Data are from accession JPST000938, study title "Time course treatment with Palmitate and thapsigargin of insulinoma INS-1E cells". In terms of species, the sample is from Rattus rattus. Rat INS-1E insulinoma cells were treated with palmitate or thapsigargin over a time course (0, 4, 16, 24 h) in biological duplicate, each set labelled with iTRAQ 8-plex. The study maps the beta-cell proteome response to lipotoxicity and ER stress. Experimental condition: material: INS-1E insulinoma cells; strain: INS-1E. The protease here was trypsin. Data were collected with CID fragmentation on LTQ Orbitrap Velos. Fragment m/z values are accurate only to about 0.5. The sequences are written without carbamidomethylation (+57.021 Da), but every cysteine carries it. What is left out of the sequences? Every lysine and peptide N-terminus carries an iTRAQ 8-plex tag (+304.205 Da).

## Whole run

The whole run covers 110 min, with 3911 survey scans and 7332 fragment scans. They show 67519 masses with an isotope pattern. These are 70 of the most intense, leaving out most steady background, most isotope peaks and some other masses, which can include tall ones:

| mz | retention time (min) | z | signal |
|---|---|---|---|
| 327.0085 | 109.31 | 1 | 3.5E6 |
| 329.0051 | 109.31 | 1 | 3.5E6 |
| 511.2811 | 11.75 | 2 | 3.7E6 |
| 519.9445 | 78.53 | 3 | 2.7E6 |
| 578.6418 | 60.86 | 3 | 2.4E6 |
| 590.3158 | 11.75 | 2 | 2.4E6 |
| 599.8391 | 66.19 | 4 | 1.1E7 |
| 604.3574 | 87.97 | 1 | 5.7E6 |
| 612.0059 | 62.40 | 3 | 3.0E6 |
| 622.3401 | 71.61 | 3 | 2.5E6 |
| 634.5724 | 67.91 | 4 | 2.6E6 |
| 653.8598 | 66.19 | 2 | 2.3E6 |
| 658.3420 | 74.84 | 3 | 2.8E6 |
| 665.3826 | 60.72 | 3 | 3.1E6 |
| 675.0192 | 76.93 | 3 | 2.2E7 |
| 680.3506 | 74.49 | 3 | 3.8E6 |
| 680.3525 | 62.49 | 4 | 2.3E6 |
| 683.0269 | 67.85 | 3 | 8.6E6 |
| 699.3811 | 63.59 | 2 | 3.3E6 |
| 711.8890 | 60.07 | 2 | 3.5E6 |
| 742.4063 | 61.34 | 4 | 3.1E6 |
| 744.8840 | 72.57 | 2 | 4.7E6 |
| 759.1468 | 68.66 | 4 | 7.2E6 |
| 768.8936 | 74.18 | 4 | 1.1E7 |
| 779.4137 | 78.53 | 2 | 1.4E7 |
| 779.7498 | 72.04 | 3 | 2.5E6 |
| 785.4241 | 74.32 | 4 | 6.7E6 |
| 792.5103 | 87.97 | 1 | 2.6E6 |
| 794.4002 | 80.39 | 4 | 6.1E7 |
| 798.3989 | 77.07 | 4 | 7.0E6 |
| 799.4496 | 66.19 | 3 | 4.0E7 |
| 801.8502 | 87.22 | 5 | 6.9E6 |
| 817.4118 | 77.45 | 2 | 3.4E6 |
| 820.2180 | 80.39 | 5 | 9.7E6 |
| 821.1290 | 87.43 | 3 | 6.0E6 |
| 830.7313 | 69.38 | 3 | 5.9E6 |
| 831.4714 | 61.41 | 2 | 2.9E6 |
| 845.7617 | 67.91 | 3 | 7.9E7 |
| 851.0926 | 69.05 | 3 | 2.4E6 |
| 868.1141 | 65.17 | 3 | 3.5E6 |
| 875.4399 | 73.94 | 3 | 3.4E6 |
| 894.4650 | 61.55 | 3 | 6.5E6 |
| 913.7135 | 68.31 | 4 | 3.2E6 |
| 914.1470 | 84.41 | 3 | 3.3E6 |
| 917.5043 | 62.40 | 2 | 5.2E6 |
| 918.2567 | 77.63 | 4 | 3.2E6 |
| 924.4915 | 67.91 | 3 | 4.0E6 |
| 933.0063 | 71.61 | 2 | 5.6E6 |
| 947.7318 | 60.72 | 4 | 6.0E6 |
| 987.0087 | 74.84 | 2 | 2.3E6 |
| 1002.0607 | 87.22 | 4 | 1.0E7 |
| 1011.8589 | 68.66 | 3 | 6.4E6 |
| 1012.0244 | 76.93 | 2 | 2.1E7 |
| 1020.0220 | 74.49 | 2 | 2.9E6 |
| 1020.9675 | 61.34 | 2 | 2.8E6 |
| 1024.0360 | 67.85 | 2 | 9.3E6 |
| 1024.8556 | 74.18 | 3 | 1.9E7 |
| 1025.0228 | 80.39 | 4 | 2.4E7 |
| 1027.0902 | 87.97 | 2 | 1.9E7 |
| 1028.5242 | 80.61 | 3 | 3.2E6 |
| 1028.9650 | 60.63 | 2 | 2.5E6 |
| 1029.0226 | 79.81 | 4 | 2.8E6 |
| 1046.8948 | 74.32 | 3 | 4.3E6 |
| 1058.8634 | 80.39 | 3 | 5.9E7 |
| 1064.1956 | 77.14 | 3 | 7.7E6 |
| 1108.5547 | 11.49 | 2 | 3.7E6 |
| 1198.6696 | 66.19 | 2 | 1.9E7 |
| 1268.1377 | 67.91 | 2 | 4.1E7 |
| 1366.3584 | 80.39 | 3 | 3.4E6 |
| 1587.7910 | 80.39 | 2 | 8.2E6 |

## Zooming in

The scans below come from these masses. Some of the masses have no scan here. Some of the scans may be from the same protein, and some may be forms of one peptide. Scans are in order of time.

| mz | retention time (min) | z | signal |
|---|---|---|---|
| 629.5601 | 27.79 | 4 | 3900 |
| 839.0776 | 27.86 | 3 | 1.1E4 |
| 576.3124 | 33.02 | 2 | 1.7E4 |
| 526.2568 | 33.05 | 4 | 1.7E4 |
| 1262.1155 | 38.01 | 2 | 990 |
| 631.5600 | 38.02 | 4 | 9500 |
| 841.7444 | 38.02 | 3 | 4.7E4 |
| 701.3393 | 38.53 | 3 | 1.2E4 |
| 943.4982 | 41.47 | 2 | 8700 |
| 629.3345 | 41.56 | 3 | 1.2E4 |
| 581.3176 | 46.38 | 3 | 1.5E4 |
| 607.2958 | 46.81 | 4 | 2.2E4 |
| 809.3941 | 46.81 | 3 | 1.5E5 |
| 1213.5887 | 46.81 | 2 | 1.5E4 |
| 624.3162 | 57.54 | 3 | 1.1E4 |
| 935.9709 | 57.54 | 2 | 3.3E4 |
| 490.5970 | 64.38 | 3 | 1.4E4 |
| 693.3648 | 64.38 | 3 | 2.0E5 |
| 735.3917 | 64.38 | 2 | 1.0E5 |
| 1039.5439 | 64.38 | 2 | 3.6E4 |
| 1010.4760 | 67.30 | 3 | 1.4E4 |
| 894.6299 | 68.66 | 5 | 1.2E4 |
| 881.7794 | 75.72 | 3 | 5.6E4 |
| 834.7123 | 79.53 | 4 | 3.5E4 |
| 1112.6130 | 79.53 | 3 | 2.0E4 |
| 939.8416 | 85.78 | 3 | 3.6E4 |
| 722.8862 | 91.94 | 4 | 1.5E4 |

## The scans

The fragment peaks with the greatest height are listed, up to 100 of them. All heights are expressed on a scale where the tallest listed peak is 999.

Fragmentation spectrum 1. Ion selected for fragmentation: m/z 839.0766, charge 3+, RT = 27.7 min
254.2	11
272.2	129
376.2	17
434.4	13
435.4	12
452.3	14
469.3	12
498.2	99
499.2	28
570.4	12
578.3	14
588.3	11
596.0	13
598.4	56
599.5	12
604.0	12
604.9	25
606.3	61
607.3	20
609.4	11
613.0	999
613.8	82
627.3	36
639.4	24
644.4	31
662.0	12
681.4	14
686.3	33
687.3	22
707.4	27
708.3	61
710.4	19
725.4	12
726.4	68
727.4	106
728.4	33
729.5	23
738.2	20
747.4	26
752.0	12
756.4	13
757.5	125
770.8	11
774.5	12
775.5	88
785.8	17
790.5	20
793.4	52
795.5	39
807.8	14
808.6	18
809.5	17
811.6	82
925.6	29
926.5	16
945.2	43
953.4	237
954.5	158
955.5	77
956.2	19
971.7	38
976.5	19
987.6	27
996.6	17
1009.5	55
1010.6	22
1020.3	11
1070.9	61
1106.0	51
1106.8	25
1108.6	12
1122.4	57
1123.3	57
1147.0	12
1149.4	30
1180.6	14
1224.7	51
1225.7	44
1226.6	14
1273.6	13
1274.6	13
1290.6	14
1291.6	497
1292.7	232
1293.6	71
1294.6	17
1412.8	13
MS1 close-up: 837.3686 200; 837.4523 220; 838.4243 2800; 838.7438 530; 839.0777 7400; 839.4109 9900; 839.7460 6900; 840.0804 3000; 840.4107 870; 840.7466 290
Candidates:
- ATEPGSEVTDPRQSEEPEPR: 99%
Source protein: DNA-directed RNA polymerase I subunit RPA34 (Polr1g, A6J8M5, Rattus norvegicus)
What each peak is: 613.0 = y10^2+; 1291.6 = b10; 953.4 = y8-H2O; 1292.7 = b10 M+1; 954.5 = y8-H2O M+1; 272.2 = y2; 498.2 = y4; 606.3 = b3; 1009.5 = b16^2+; 1224.7 = y10; 1225.7 = y10 M+1; 945.2 = b15^2+; 627.3 = y5; 499.2 = y4 M+1; 607.3 = b3 M+1

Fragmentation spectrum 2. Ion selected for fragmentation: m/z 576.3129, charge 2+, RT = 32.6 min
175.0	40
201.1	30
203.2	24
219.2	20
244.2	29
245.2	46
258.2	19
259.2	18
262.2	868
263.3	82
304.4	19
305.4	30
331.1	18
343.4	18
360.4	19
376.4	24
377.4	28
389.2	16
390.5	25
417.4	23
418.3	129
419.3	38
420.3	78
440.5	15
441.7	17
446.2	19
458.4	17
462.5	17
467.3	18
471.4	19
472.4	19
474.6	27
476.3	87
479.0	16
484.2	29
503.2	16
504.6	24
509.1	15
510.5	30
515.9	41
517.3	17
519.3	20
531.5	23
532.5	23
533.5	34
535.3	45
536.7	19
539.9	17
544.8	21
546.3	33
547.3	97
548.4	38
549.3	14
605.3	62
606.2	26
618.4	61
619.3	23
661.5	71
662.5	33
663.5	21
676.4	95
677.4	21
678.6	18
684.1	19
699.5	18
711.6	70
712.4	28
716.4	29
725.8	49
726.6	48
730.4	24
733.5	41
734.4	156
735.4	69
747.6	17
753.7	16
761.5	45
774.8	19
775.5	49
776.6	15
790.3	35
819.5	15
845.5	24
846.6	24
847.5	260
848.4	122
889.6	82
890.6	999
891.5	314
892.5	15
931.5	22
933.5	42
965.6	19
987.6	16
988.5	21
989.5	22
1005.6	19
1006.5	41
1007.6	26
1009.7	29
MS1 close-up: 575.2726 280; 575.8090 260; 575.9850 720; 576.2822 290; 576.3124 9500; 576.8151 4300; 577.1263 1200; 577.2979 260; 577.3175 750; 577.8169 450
Candidates:
- IEEVDSR: 98%
Source protein: SH3 and multiple ankyrin repeat domains protein 2 (Shank2, Q9QX74, Rattus norvegicus) (or a close relative)
What each peak is: 890.6 = b5; 262.2 = y2; 891.5 = b5 M+1; 734.4 = y6; 418.3 = b1; 547.3 = b2; 676.4 = b3; 476.3 = y4; 735.4 = y6 M+1; 605.3 = y5; 775.5 = b4; 245.2 = y2-NH3; 419.3 = b1 M+1; 548.4 = b2 M+1; 716.4 = y6-H2O; 244.2 = y2-H2O; 606.2 = y5 M+1; 677.4 = b3 M+1; 776.6 = b4 M+1

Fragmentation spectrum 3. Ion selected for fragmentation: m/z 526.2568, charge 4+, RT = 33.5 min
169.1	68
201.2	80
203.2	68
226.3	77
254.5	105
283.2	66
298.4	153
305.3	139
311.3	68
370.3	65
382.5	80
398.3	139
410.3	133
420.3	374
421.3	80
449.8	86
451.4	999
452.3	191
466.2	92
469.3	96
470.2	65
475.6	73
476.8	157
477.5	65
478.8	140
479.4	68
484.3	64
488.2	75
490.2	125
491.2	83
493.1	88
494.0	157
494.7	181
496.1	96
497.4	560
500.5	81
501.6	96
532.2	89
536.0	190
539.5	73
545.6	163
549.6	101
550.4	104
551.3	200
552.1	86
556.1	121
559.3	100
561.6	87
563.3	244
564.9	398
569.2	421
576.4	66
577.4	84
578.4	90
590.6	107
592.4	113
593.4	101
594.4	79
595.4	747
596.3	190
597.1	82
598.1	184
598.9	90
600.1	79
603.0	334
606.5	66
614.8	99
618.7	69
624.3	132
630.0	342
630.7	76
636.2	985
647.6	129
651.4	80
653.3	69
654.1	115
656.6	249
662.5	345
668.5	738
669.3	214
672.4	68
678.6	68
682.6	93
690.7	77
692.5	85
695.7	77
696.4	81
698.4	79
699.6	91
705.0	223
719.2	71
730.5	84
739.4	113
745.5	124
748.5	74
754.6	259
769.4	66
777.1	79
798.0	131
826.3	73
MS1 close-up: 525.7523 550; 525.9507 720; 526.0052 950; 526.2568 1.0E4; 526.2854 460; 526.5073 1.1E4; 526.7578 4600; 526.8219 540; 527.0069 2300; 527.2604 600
Candidates:
- DSSHSEDSEGTTNK: 99%
Source protein: Photoreceptor cilium actin regulator (Pcare, D3ZS67, Rattus norvegicus)
What each peak is: 451.4 = y1; 668.5 = b10^2+; 420.3 = b1; 452.3 = y1 M+1; 578.4 = y8^2+; 421.3 = b1 M+1; 479.4 = a2; 576.4 = b3-H2O; 769.4 = b12^2+

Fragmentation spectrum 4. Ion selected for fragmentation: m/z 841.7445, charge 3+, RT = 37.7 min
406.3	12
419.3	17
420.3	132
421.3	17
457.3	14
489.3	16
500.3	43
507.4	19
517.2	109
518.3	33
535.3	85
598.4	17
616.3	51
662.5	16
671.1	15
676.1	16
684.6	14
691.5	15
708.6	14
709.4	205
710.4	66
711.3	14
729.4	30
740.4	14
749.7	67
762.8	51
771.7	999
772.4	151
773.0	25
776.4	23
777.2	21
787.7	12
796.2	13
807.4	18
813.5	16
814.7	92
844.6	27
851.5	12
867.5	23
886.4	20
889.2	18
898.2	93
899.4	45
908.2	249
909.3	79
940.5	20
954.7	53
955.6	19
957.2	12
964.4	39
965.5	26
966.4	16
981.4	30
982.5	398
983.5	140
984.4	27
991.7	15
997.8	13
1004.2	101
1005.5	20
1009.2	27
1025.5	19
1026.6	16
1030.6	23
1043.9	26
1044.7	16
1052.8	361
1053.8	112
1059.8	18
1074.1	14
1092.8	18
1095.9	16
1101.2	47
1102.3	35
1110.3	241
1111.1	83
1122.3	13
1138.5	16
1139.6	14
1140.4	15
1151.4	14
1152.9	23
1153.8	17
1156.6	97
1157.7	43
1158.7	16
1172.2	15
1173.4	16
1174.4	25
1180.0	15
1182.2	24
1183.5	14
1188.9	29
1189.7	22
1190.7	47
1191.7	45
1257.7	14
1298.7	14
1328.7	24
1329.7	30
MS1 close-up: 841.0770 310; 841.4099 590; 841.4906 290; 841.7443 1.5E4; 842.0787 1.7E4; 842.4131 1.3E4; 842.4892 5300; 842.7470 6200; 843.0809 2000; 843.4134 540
Candidates:
- DSSDSADGRATPSENLVPSSAR: 99%
Source protein: Cleavage and polyadenylation specificity factor subunit 7 (Cpsf7, Q5XI29, Rattus norvegicus)
What each peak is: 771.7 = y15^2+; 982.5 = b7; 1052.8 = b18^2+ or y21^2+; 908.2 = y18^2+; 709.4 = b4; 983.5 = b7 M+1; 420.3 = y4 or b1; 517.2 = y5; 1004.2 = b17^2+; 1156.6 = y11; 898.2 = b15^2+; 710.4 = b4 M+1; 616.3 = y6; 1157.7 = y11 M+1; 500.3 = y5-NH3; 964.4 = b7-H2O; 518.3 = y5 M+1; 729.4 = y7; 1009.2 = y20^2+; 1328.7 = y13; 867.5 = b6; 776.4 = b13^2+

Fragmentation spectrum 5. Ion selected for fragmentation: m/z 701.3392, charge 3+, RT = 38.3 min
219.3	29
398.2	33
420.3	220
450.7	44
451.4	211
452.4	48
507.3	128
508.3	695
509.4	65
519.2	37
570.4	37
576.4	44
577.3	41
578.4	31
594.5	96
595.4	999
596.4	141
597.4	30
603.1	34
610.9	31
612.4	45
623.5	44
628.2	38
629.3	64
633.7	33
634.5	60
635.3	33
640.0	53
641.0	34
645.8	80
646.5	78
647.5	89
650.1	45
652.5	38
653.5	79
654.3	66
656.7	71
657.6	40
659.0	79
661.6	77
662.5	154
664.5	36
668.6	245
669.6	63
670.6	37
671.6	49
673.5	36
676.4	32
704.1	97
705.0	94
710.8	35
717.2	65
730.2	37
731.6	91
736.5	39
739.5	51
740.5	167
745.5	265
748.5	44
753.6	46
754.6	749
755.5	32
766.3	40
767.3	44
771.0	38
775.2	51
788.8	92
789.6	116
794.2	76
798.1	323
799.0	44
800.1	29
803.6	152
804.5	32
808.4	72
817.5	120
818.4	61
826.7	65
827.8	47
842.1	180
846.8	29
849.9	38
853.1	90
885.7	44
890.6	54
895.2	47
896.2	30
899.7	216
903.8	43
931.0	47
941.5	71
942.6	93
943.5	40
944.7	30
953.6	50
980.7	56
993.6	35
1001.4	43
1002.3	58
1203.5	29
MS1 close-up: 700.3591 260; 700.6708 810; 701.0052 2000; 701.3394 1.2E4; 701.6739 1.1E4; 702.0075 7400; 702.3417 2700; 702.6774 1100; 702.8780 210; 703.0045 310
Same neutral mass as scan 3, in a different charge state, but 5 min later. The peaks in common include scan 3's b1, b10^2+ and y1.
Candidates:
- DSSHSEDSEGTTNK: 99%
Source protein: Photoreceptor cilium actin regulator (Pcare, D3ZS67, Rattus norvegicus)
What each peak is: 754.6 = y11^2+; 798.1 = y12^2+; 668.6 = b10^2+; 420.3 = b1; 451.4 = y1; 842.1 = y13^2+; 507.3 = b2; 817.5 = b13-H2O^2+; 789.6 = y12-H2O^2+; 594.5 = b3; 731.6 = b4; 953.6 = y6; 452.4 = y1 M+1

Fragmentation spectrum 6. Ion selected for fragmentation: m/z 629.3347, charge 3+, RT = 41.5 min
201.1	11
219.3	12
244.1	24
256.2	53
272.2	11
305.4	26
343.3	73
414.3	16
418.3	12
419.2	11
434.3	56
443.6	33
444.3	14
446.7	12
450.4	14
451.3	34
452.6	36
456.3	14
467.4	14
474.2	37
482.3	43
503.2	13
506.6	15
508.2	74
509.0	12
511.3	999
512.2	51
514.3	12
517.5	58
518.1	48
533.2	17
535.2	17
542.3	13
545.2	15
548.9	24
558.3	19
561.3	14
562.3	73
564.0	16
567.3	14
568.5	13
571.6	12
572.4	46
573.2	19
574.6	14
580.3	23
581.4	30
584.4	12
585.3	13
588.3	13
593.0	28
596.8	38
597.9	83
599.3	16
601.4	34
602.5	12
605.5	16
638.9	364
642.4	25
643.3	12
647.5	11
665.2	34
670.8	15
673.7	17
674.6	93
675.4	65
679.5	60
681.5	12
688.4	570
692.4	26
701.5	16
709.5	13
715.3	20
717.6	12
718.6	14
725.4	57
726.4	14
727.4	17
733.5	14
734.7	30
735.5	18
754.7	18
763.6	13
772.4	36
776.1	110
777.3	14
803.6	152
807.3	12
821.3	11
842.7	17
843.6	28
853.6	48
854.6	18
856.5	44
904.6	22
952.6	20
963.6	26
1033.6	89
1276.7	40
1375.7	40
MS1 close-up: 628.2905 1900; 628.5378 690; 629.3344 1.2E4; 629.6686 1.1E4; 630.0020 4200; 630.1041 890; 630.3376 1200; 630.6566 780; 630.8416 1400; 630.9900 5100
Candidates:
- EQLQTEQDVPAPAR: 99%
Source protein: E3 ubiquitin-protein ligase RNF170 (Rnf170, A6IVZ0, Rattus norvegicus)
What each peak is: 511.3 = y5; 688.4 = b9^2+; 638.9 = b8^2+; 803.6 = b4; 1033.6 = b6; 562.3 = b2; 343.3 = y3; 675.4 = b3; 679.5 = b9-H2O^2+; 725.4 = y7; 434.3 = b1; 256.2 = y5^2+; 512.2 = y5 M+1; 572.4 = b7-H2O^2+; 856.5 = b13^2+; 1276.7 = b8; 1375.7 = b9; 772.4 = b11^2+; 581.4 = b7^2+; 904.6 = b5; 726.4 = y7 M+1

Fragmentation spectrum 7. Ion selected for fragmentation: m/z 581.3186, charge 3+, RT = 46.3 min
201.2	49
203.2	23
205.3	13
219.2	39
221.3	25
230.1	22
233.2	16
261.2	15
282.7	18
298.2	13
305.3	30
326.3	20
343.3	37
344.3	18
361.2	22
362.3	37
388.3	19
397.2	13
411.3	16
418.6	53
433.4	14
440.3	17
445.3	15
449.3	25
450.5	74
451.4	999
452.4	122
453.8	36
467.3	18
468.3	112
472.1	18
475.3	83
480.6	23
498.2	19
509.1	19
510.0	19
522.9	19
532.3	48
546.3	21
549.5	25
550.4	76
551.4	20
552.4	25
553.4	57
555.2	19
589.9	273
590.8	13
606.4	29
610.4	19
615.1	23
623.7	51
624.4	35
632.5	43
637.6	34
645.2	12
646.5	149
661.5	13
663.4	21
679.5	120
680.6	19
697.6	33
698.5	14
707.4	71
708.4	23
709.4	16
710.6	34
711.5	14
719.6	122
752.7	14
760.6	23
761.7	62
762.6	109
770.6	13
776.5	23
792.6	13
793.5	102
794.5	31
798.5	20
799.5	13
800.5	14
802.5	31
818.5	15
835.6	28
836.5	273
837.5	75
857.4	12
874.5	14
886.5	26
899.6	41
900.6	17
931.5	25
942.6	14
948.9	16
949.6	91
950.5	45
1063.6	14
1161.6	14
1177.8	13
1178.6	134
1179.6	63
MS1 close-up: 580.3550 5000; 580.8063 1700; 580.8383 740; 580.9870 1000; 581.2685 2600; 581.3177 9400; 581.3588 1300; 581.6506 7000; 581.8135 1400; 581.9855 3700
Candidates:
- GSEEELNDIK: 99%
Source protein: DnaJ heat shock protein family (Hsp40) member C9 (Dnajc9, F7FIQ4, Rattus norvegicus)
What each peak is: 451.4 = y1; 589.9 = b8^2+; 836.5 = b5; 646.5 = b9^2+; 1178.6 = b8; 452.4 = y1 M+1; 679.5 = y3; 793.5 = y4; 949.6 = b6; 475.3 = b6^2+; 550.4 = a3; 837.5 = b5 M+1; 707.4 = b4; 1179.6 = b8 M+1; 532.3 = b7^2+; 950.5 = b6 M+1; 362.3 = b1; 453.8 = y5^2+; 794.5 = y4 M+1; 931.5 = b6-H2O; 449.3 = b2; 708.4 = b4 M+1; 776.5 = y4-NH3; 680.6 = y3 M+1

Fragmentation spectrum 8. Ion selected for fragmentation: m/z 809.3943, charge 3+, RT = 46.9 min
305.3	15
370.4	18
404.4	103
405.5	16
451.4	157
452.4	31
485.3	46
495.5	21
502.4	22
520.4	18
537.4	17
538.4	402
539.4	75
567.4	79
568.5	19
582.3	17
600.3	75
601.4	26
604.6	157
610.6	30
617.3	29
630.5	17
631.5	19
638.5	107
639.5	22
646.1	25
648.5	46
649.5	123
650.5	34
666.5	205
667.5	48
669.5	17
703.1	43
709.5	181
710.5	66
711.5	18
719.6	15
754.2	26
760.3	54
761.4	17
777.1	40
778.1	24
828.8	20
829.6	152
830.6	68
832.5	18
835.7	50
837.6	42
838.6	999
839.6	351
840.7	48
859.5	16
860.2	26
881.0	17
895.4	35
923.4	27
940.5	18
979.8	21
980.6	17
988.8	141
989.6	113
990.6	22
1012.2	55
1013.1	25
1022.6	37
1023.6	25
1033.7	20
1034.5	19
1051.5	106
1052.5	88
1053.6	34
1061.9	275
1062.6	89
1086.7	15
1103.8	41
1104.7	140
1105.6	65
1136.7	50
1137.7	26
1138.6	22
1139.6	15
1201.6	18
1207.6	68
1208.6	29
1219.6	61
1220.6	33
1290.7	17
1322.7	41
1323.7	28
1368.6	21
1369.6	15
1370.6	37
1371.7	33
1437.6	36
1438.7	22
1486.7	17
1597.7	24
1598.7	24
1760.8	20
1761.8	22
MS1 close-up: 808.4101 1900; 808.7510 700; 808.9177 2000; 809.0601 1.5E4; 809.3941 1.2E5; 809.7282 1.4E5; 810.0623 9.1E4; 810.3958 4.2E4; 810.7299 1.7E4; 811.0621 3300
Candidates:
- VYAAEPSNADDCYQSK: 99%
Source protein: Serine racemase (Srr, Q76EQ0, Rattus norvegicus)
What each peak is: 838.6 = b5; 538.4 = y2; 839.6 = b5 M+1; 666.5 = y3; 709.5 = b4; 451.4 = y1; 604.6 = b9^2+; 829.6 = y4; 988.8 = b15^2+; 1104.7 = y6; 649.5 = y3-NH3; 989.6 = y5; 638.5 = b3; 404.4 = b1; 567.4 = b2; 1207.6 = b9; 830.6 = y4 M+1; 1105.6 = y6 M+1; 1219.6 = y7; 1012.2 = y15^2+; 1136.7 = b8; 667.5 = y3 M+1; 648.5 = y3-H2O; 703.1 = y9^2+; 1322.7 = b10; 1022.6 = b7; 650.5 = y3-NH3 M+1; 1220.6 = y7 M+1; 452.4 = y1 M+1; 1208.6 = b9 M+1; 1323.7 = b10 M+1; 1137.7 = b8 M+1; 1023.6 = b7 M+1; 646.1 = y8^2+; 1598.7 = b12 M+1; 1597.7 = b12; 990.6 = y5 M+1; 639.5 = b3 M+1; 1761.8 = b13 M+1; 495.5 = y5^2+; 1760.8 = b13; 568.5 = b2 M+1; 1290.7 = y8; 405.5 = b1 M+1

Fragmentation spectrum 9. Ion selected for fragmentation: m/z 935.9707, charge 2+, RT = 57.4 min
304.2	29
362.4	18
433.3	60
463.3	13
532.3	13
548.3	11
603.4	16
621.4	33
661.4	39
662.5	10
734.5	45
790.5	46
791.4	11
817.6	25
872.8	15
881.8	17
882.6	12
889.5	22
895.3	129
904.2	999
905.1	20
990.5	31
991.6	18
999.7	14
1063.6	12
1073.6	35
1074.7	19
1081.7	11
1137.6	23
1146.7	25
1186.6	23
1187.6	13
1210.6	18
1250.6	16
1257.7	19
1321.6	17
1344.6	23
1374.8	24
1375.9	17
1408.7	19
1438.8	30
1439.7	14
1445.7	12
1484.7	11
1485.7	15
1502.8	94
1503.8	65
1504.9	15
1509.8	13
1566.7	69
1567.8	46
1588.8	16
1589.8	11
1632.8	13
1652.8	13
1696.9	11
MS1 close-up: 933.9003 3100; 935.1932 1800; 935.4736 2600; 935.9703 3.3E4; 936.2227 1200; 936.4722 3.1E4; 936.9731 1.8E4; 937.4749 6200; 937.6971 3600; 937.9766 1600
Candidates:
- GTSALM[+15.9949]TVELDEER: 99%
Source protein: Supervillin (Svil, A0A8I6GFU3, Rattus norvegicus)
What each peak is: 433.3 = y3; 790.5 = y6; 734.5 = b5; 621.4 = b4; 990.5 = y8; 1438.8 = b11; 304.2 = y2; 1137.6 = y9; 889.5 = y7; 991.6 = y8 M+1; 1439.7 = b11 M+1; 548.3 = y4; 791.4 = y6 M+1; 1696.9 = b13

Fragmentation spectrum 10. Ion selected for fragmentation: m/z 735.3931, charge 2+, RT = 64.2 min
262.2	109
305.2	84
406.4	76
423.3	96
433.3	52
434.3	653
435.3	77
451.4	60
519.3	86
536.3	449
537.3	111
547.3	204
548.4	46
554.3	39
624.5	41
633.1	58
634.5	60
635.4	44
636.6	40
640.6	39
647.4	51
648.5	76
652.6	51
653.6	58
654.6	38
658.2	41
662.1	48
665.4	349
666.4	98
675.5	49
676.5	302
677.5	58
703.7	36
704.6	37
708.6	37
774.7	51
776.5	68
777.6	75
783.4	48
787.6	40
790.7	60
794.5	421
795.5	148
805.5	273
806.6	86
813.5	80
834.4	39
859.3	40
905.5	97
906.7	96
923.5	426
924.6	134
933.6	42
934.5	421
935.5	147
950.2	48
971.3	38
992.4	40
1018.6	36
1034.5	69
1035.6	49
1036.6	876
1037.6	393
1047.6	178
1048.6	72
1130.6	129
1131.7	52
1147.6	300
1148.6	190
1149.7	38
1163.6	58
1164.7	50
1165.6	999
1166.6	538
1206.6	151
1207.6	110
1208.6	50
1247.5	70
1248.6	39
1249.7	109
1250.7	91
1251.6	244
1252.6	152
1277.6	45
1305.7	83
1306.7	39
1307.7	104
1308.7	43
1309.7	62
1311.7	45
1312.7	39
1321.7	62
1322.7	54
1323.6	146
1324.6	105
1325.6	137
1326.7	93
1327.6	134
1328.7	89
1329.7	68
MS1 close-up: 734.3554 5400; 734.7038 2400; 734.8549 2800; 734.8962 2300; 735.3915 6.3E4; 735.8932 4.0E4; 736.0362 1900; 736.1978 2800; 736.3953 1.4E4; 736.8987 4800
Candidates:
- ELEEEITFR: 99%
Source protein: Rho-associated protein kinase 2 (Rock2, Q62868, Rattus norvegicus)
What each peak is: 1036.6 = y8; 434.3 = b1; 536.3 = y4; 923.5 = y7; 794.5 = y6; 934.5 = b5; 1037.6 = y8 M+1; 665.4 = y5; 676.5 = b3; 805.5 = b4; 547.3 = b2; 1047.6 = b6; 795.5 = y6 M+1; 935.5 = b5 M+1; 924.6 = y7 M+1; 1130.6 = b7-H2O; 537.3 = y4 M+1; 666.4 = y5 M+1; 905.5 = y7-H2O; 423.3 = y3; 519.3 = a2 or y4-NH3; 806.6 = b4 M+1; 305.2 = y2-NH3; 435.3 = b1 M+1; 1048.6 = b6 M+1; 776.5 = y6-H2O; 677.5 = b3 M+1; 1131.7 = b7-H2O M+1; 647.4 = y5-H2O; 548.4 = b2 M+1; 1277.6 = b8-H2O; 1018.6 = y8-H2O

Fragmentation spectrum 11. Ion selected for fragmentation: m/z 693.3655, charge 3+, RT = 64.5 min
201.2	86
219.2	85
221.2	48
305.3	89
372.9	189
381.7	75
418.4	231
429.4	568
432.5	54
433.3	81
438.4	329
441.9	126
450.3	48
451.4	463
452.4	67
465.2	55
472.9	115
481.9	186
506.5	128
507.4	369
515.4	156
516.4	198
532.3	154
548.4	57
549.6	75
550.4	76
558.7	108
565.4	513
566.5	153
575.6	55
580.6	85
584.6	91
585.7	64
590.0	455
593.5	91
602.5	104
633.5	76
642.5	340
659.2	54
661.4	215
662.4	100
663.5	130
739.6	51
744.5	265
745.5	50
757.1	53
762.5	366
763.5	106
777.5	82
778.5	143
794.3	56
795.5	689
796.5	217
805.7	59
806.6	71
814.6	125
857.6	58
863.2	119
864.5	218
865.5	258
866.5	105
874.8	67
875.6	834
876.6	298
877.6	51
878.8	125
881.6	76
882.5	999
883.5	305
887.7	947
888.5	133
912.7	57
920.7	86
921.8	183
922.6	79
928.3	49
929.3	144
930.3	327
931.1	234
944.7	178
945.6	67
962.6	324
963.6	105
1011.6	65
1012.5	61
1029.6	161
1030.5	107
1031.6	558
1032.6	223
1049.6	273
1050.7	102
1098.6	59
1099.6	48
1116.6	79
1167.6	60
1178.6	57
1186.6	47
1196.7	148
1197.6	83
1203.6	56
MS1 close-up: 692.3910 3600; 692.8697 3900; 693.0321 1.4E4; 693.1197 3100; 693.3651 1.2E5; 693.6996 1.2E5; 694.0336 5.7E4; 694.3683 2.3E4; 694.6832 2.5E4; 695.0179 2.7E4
Candidates:
- LNETLSSFSDDNK: 99%
Source protein: Ubiquitin carboxyl-terminal hydrolase 47 (Usp47, A0A8I6A571, Rattus norvegicus)
What each peak is: 882.5 = y5; 875.6 = b5; 795.5 = y4; 1031.6 = b7-H2O; 565.4 = y2; 451.4 = y1; 590.0 = b8-H2O^2+; 762.5 = b4; 642.5 = b9^2+; 438.4 = b5^2+; 962.6 = b6; 883.5 = y5 M+1; 876.6 = b5 M+1; 1049.6 = b7; 744.5 = b4-H2O; 865.5 = y5-NH3; 418.4 = b1; 1032.6 = b7-H2O M+1; 864.5 = y5-H2O; 796.5 = y4 M+1; 661.4 = b3; 516.4 = b7-H2O^2+; 481.9 = b6^2+; 1029.6 = y6; 515.4 = y6^2+ or b2-NH3; 532.3 = b2; 566.5 = y2 M+1; 1196.7 = b8; 778.5 = y4-NH3; 506.5 = y6-H2O^2+; 441.9 = y5^2+; 814.6 = b12^2+; 472.9 = b6-H2O^2+; 558.7 = y7^2+; 1030.5 = y6 M+1; 763.5 = b4 M+1; 963.6 = b6 M+1; 866.5 = y5-NH3 M+1; 602.5 = y8^2+; 1050.7 = b7 M+1; 593.5 = y8-H2O^2+; 1197.6 = b8 M+1; 777.5 = y4-H2O; 433.3 = y1-H2O; 1116.6 = y7; 452.4 = y1 M+1; 1011.6 = y6-H2O; 1098.6 = y7-H2O; 857.6 = b5-H2O; 548.4 = y2-NH3; 1203.6 = y8; 1186.6 = y8-NH3

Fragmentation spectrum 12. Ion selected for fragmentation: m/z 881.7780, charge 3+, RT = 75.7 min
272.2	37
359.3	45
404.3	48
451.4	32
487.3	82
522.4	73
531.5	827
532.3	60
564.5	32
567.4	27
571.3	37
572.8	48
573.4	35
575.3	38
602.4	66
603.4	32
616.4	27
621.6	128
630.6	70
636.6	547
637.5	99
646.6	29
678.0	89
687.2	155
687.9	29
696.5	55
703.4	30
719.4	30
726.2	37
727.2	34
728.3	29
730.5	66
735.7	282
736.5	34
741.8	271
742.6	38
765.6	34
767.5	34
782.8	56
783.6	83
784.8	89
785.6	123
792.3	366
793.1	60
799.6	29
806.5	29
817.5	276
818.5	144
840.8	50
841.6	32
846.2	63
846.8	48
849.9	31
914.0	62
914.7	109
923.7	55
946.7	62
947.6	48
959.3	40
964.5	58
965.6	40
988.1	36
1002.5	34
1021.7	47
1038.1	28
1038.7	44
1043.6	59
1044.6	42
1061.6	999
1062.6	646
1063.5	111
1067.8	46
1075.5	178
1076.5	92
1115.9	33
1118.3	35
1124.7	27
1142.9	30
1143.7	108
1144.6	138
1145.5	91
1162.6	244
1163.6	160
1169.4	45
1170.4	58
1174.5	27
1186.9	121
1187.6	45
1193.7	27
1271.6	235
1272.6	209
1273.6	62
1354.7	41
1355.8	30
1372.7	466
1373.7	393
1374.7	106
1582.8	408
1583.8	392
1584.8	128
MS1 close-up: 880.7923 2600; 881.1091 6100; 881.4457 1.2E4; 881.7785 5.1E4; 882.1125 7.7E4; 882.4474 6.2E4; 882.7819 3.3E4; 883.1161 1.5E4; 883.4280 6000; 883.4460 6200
Candidates:
- VYESYESPLPIPFSQDQSPR: 99%
Source protein: tRNA-splicing endonuclease subunit Sen2 (Tsen2, Q5M954, Rattus norvegicus)
What each peak is: 1061.6 = y9; 531.5 = y9^2+; 1062.6 = y9 M+1; 636.6 = y11^2+; 1372.7 = b9; 1582.8 = b11; 1373.7 = b9 M+1; 1583.8 = b11 M+1; 792.3 = b11^2+; 735.7 = b10^2+; 817.5 = y7; 741.8 = y13^2+; 1162.6 = b7; 1271.6 = y11; 1272.6 = y11 M+1; 1075.5 = b6; 1163.6 = b7 M+1; 818.5 = y7 M+1; 1144.6 = b7-H2O; 1186.9 = b18^2+; 1076.5 = b6 M+1; 1145.5 = b7-H2O M+1; 784.8 = y14^2+; 783.6 = b4; 487.3 = y4; 602.4 = y5; 730.5 = y6; 914.0 = b13^2+; 1043.6 = y9-H2O; 964.5 = y8; 696.5 = b3; 404.3 = b1; 1021.7 = b15^2+; 359.3 = y3; 1354.7 = b9-H2O; 965.6 = y8 M+1; 272.2 = y2; 603.4 = y5 M+1; 1355.8 = b9-H2O M+1; 567.4 = b2; 1174.5 = y10

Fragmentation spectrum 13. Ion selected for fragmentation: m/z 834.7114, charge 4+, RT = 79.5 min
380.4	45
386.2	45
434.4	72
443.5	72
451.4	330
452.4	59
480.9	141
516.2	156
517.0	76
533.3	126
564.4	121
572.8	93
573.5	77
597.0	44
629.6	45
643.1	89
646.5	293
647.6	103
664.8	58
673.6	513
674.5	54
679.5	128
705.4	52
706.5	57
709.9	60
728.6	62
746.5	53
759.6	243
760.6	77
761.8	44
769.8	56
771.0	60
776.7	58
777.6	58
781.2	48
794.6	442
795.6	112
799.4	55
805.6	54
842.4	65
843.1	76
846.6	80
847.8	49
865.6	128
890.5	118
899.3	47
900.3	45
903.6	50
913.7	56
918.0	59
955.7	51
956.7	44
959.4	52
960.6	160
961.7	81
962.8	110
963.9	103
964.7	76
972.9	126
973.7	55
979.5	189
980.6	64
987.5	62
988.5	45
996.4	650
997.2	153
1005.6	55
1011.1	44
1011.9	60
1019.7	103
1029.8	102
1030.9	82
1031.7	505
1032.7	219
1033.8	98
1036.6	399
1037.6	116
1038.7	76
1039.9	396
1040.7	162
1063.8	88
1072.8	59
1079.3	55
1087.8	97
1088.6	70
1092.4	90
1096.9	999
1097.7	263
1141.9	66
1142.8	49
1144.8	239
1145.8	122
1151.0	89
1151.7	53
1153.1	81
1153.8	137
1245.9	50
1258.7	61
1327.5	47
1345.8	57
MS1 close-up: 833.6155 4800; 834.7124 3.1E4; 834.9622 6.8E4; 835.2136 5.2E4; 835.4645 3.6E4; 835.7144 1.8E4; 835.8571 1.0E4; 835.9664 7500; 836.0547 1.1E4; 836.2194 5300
Candidates:
- EVILSGGAINSPQLLM[+15.9949]LSGVGNADDLK: 99%
Source protein: Choline dehydrogenase, mitochondrial (Chdh, Q6UPE0, Rattus norvegicus)
What each peak is: 1096.9 = y18^2+; 996.4 = y16^2+; 673.6 = b11^2+; 1031.7 = b8; 794.6 = y4; 1036.6 = y7; 1039.9 = y17^2+; 451.4 = y1; 646.5 = b3; 759.6 = b4; 1144.8 = b9; 1032.7 = b8 M+1; 979.5 = y6; 960.6 = b7; 480.9 = b7^2+; 865.6 = y5; 679.5 = y3; 972.9 = b16^2+; 533.3 = b2; 1145.8 = b9 M+1; 564.4 = y2; 1037.6 = y7 M+1; 795.6 = y4 M+1; 647.6 = b3 M+1; 1087.8 = y18-H2O^2+; 1092.4 = b19-H2O^2+; 1151.0 = b20^2+; 1063.8 = b18-H2O^2+; 961.7 = b7 M+1; 1153.1 = y19^2+; 846.6 = b5; 760.6 = b4 M+1; 980.6 = y6 M+1; 1258.7 = b10; 452.4 = y1 M+1; 903.6 = b6; 1245.9 = y22^2+; 847.8 = b5 M+1

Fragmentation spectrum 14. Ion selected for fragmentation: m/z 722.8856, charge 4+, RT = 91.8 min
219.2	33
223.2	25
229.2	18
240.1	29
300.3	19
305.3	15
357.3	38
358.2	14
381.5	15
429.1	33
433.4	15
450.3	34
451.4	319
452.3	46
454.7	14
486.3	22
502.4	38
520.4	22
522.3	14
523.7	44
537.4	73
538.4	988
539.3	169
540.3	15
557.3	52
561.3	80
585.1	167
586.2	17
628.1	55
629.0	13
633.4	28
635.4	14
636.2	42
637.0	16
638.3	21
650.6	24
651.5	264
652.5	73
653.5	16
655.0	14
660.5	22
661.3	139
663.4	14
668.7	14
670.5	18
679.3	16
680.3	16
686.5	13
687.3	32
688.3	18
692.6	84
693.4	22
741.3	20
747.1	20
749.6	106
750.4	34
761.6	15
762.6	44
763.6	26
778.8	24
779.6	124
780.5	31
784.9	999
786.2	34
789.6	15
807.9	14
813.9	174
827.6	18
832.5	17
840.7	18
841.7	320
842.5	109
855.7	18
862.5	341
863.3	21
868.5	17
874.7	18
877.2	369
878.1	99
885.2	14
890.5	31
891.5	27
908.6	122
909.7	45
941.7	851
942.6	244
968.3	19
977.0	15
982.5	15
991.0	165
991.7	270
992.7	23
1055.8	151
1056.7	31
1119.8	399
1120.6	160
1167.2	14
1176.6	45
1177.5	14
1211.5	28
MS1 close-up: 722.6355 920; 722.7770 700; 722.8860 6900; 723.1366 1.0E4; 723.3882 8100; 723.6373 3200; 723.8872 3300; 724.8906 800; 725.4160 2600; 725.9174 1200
Candidates:
- AM[+15.9949]DFDRDVLNALAEVEQLSK: 99%
Source protein: Laminin subunit beta-1 (Lamb1, A0A8I5ZQ25, Rattus norvegicus)
What each peak is: 784.9 = b11^2+; 538.4 = y2; 941.7 = b14^2+; 1119.8 = b17^2+; 877.2 = b13^2+; 841.7 = b12^2+; 451.4 = y1; 651.5 = y3; 539.3 = y2 M+1; 991.0 = b15^2+; 1055.8 = b16^2+; 779.6 = y4; 908.6 = y5; 749.6 = b10^2+; 692.6 = b9^2+; 652.5 = y3 M+1; 452.3 = y1 M+1; 909.7 = y5 M+1; 762.6 = y4-NH3; 780.5 = y4 M+1; 890.5 = y5-H2O; 633.4 = y3-H2O; 763.6 = y4-NH3 M+1; 520.4 = y2-H2O; 638.3 = b3

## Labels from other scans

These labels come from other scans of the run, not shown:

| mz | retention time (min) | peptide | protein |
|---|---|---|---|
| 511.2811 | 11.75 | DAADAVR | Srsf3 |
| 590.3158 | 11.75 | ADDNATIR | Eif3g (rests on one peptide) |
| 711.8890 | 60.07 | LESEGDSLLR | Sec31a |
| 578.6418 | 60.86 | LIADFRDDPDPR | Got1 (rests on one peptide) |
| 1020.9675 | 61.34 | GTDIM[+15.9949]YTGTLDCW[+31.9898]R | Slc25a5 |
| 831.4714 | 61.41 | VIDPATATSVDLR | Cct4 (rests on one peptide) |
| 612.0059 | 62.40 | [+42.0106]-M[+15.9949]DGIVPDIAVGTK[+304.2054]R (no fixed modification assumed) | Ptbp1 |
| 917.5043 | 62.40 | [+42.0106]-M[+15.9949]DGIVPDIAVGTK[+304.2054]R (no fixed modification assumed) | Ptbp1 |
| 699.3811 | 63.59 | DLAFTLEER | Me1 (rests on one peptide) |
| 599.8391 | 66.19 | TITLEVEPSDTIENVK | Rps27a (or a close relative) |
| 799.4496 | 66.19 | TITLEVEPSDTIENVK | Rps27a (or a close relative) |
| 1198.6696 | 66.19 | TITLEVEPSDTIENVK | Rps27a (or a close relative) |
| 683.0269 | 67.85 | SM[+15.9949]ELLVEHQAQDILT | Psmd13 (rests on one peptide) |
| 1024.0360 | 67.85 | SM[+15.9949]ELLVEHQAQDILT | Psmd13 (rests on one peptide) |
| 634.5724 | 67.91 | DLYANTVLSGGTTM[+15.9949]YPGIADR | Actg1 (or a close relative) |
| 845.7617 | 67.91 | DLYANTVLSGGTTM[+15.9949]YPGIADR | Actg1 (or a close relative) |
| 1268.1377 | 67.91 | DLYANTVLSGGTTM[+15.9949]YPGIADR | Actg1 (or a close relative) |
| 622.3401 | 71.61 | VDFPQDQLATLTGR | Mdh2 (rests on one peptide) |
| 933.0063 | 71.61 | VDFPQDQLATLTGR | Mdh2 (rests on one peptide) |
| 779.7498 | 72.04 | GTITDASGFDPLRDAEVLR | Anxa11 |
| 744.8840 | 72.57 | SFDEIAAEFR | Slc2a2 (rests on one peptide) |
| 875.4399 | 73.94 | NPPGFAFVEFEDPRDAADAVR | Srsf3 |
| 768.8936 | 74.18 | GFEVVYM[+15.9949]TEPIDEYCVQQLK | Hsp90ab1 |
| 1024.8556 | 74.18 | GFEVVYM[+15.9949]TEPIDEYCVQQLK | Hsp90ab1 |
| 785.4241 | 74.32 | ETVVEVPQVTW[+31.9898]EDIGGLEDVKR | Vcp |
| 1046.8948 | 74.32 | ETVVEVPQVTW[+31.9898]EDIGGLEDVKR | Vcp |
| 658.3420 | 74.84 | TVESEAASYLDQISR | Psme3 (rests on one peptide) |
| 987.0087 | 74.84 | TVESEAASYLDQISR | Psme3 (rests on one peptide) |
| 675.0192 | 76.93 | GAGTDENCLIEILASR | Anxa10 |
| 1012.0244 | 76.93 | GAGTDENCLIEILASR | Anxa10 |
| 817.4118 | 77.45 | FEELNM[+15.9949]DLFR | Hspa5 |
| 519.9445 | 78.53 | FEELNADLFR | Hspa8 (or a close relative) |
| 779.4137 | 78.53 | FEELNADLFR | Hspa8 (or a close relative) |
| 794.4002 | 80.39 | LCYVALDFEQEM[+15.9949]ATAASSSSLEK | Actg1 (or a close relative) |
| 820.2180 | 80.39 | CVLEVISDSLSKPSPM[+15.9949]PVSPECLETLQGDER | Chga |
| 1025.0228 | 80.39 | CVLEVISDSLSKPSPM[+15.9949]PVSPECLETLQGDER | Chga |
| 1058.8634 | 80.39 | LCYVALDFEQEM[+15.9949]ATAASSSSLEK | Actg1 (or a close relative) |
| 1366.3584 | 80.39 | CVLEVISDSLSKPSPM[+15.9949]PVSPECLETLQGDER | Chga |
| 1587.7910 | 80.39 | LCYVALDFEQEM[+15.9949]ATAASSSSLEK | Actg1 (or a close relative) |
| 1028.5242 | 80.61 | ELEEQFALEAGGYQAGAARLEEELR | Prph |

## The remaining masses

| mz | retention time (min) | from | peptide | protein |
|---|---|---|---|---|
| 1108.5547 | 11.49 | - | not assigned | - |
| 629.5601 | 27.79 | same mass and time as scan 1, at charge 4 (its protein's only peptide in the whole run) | ATEPGSEVTDPRQSEEPEPR | Polr1g (rests on one peptide) |
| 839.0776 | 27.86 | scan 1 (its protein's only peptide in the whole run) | ATEPGSEVTDPRQSEEPEPR | Polr1g (rests on one peptide) |
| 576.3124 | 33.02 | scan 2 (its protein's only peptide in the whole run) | IEEVDSR | Shank2 (or a close relative) (rests on one peptide) |
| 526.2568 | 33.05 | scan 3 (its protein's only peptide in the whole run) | DSSHSEDSEGTTNK | Pcare (rests on one peptide) |
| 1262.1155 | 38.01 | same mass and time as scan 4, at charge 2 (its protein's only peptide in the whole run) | DSSDSADGRATPSENLVPSSAR | Cpsf7 (rests on one peptide) |
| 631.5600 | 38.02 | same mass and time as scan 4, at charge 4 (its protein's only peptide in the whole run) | DSSDSADGRATPSENLVPSSAR | Cpsf7 (rests on one peptide) |
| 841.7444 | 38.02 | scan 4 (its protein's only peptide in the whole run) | DSSDSADGRATPSENLVPSSAR | Cpsf7 (rests on one peptide) |
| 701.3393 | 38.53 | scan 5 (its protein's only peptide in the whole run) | DSSHSEDSEGTTNK | Pcare (rests on one peptide) |
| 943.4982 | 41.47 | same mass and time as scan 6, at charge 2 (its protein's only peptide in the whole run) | EQLQTEQDVPAPAR | Rnf170 (rests on one peptide) |
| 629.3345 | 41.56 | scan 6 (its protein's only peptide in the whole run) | EQLQTEQDVPAPAR | Rnf170 (rests on one peptide) |
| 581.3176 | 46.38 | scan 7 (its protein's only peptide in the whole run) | GSEEELNDIK | Dnajc9 (rests on one peptide) |
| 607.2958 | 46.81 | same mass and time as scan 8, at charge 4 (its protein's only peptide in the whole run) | VYAAEPSNADDCYQSK | Srr (rests on one peptide) |
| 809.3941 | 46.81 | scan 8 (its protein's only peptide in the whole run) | VYAAEPSNADDCYQSK | Srr (rests on one peptide) |
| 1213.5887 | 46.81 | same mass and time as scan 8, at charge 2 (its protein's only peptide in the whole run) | VYAAEPSNADDCYQSK | Srr (rests on one peptide) |
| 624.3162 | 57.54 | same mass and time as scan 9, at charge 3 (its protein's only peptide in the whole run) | GTSALM[+15.9949]TVELDEER | Svil (rests on one peptide) |
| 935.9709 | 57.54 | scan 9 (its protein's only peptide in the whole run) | GTSALM[+15.9949]TVELDEER | Svil (rests on one peptide) |
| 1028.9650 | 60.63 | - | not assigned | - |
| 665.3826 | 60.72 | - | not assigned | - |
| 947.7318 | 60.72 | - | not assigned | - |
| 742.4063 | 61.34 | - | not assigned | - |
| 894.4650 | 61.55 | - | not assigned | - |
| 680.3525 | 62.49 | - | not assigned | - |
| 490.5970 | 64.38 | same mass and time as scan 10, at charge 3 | ELEEEITFR | Rock2 |
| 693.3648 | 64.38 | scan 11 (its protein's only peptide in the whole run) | LNETLSSFSDDNK | Usp47 (rests on one peptide) |
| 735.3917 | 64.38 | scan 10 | ELEEEITFR | Rock2 |
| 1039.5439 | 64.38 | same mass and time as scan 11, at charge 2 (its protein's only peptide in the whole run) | LNETLSSFSDDNK | Usp47 (rests on one peptide) |
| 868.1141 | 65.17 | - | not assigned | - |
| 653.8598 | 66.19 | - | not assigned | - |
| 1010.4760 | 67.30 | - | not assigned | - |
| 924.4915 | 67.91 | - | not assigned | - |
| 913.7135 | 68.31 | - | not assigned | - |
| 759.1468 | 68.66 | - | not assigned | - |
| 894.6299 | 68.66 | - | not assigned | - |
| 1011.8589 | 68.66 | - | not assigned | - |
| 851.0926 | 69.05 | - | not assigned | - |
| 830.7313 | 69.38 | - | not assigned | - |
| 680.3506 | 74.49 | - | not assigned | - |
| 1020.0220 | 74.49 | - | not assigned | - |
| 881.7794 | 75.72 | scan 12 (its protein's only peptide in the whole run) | VYESYESPLPIPFSQDQSPR | Tsen2 (rests on one peptide) |
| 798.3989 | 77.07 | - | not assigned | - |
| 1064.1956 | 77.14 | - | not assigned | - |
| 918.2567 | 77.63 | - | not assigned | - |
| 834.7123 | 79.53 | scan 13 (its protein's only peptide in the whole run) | EVILSGGAINSPQLLM[+15.9949]LSGVGNADDLK | Chdh (rests on one peptide) |
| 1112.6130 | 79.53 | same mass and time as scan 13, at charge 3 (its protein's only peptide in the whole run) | EVILSGGAINSPQLLM[+15.9949]LSGVGNADDLK | Chdh (rests on one peptide) |
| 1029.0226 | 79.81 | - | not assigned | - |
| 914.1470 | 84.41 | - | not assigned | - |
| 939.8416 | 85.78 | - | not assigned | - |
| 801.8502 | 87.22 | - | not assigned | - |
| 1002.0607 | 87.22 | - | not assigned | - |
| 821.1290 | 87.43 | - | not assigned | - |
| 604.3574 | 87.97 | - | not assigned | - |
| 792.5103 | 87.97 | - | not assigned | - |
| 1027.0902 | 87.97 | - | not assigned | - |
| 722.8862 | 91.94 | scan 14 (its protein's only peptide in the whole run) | AM[+15.9949]DFDRDVLNALAEVEQLSK | Lamb1 (rests on one peptide) |
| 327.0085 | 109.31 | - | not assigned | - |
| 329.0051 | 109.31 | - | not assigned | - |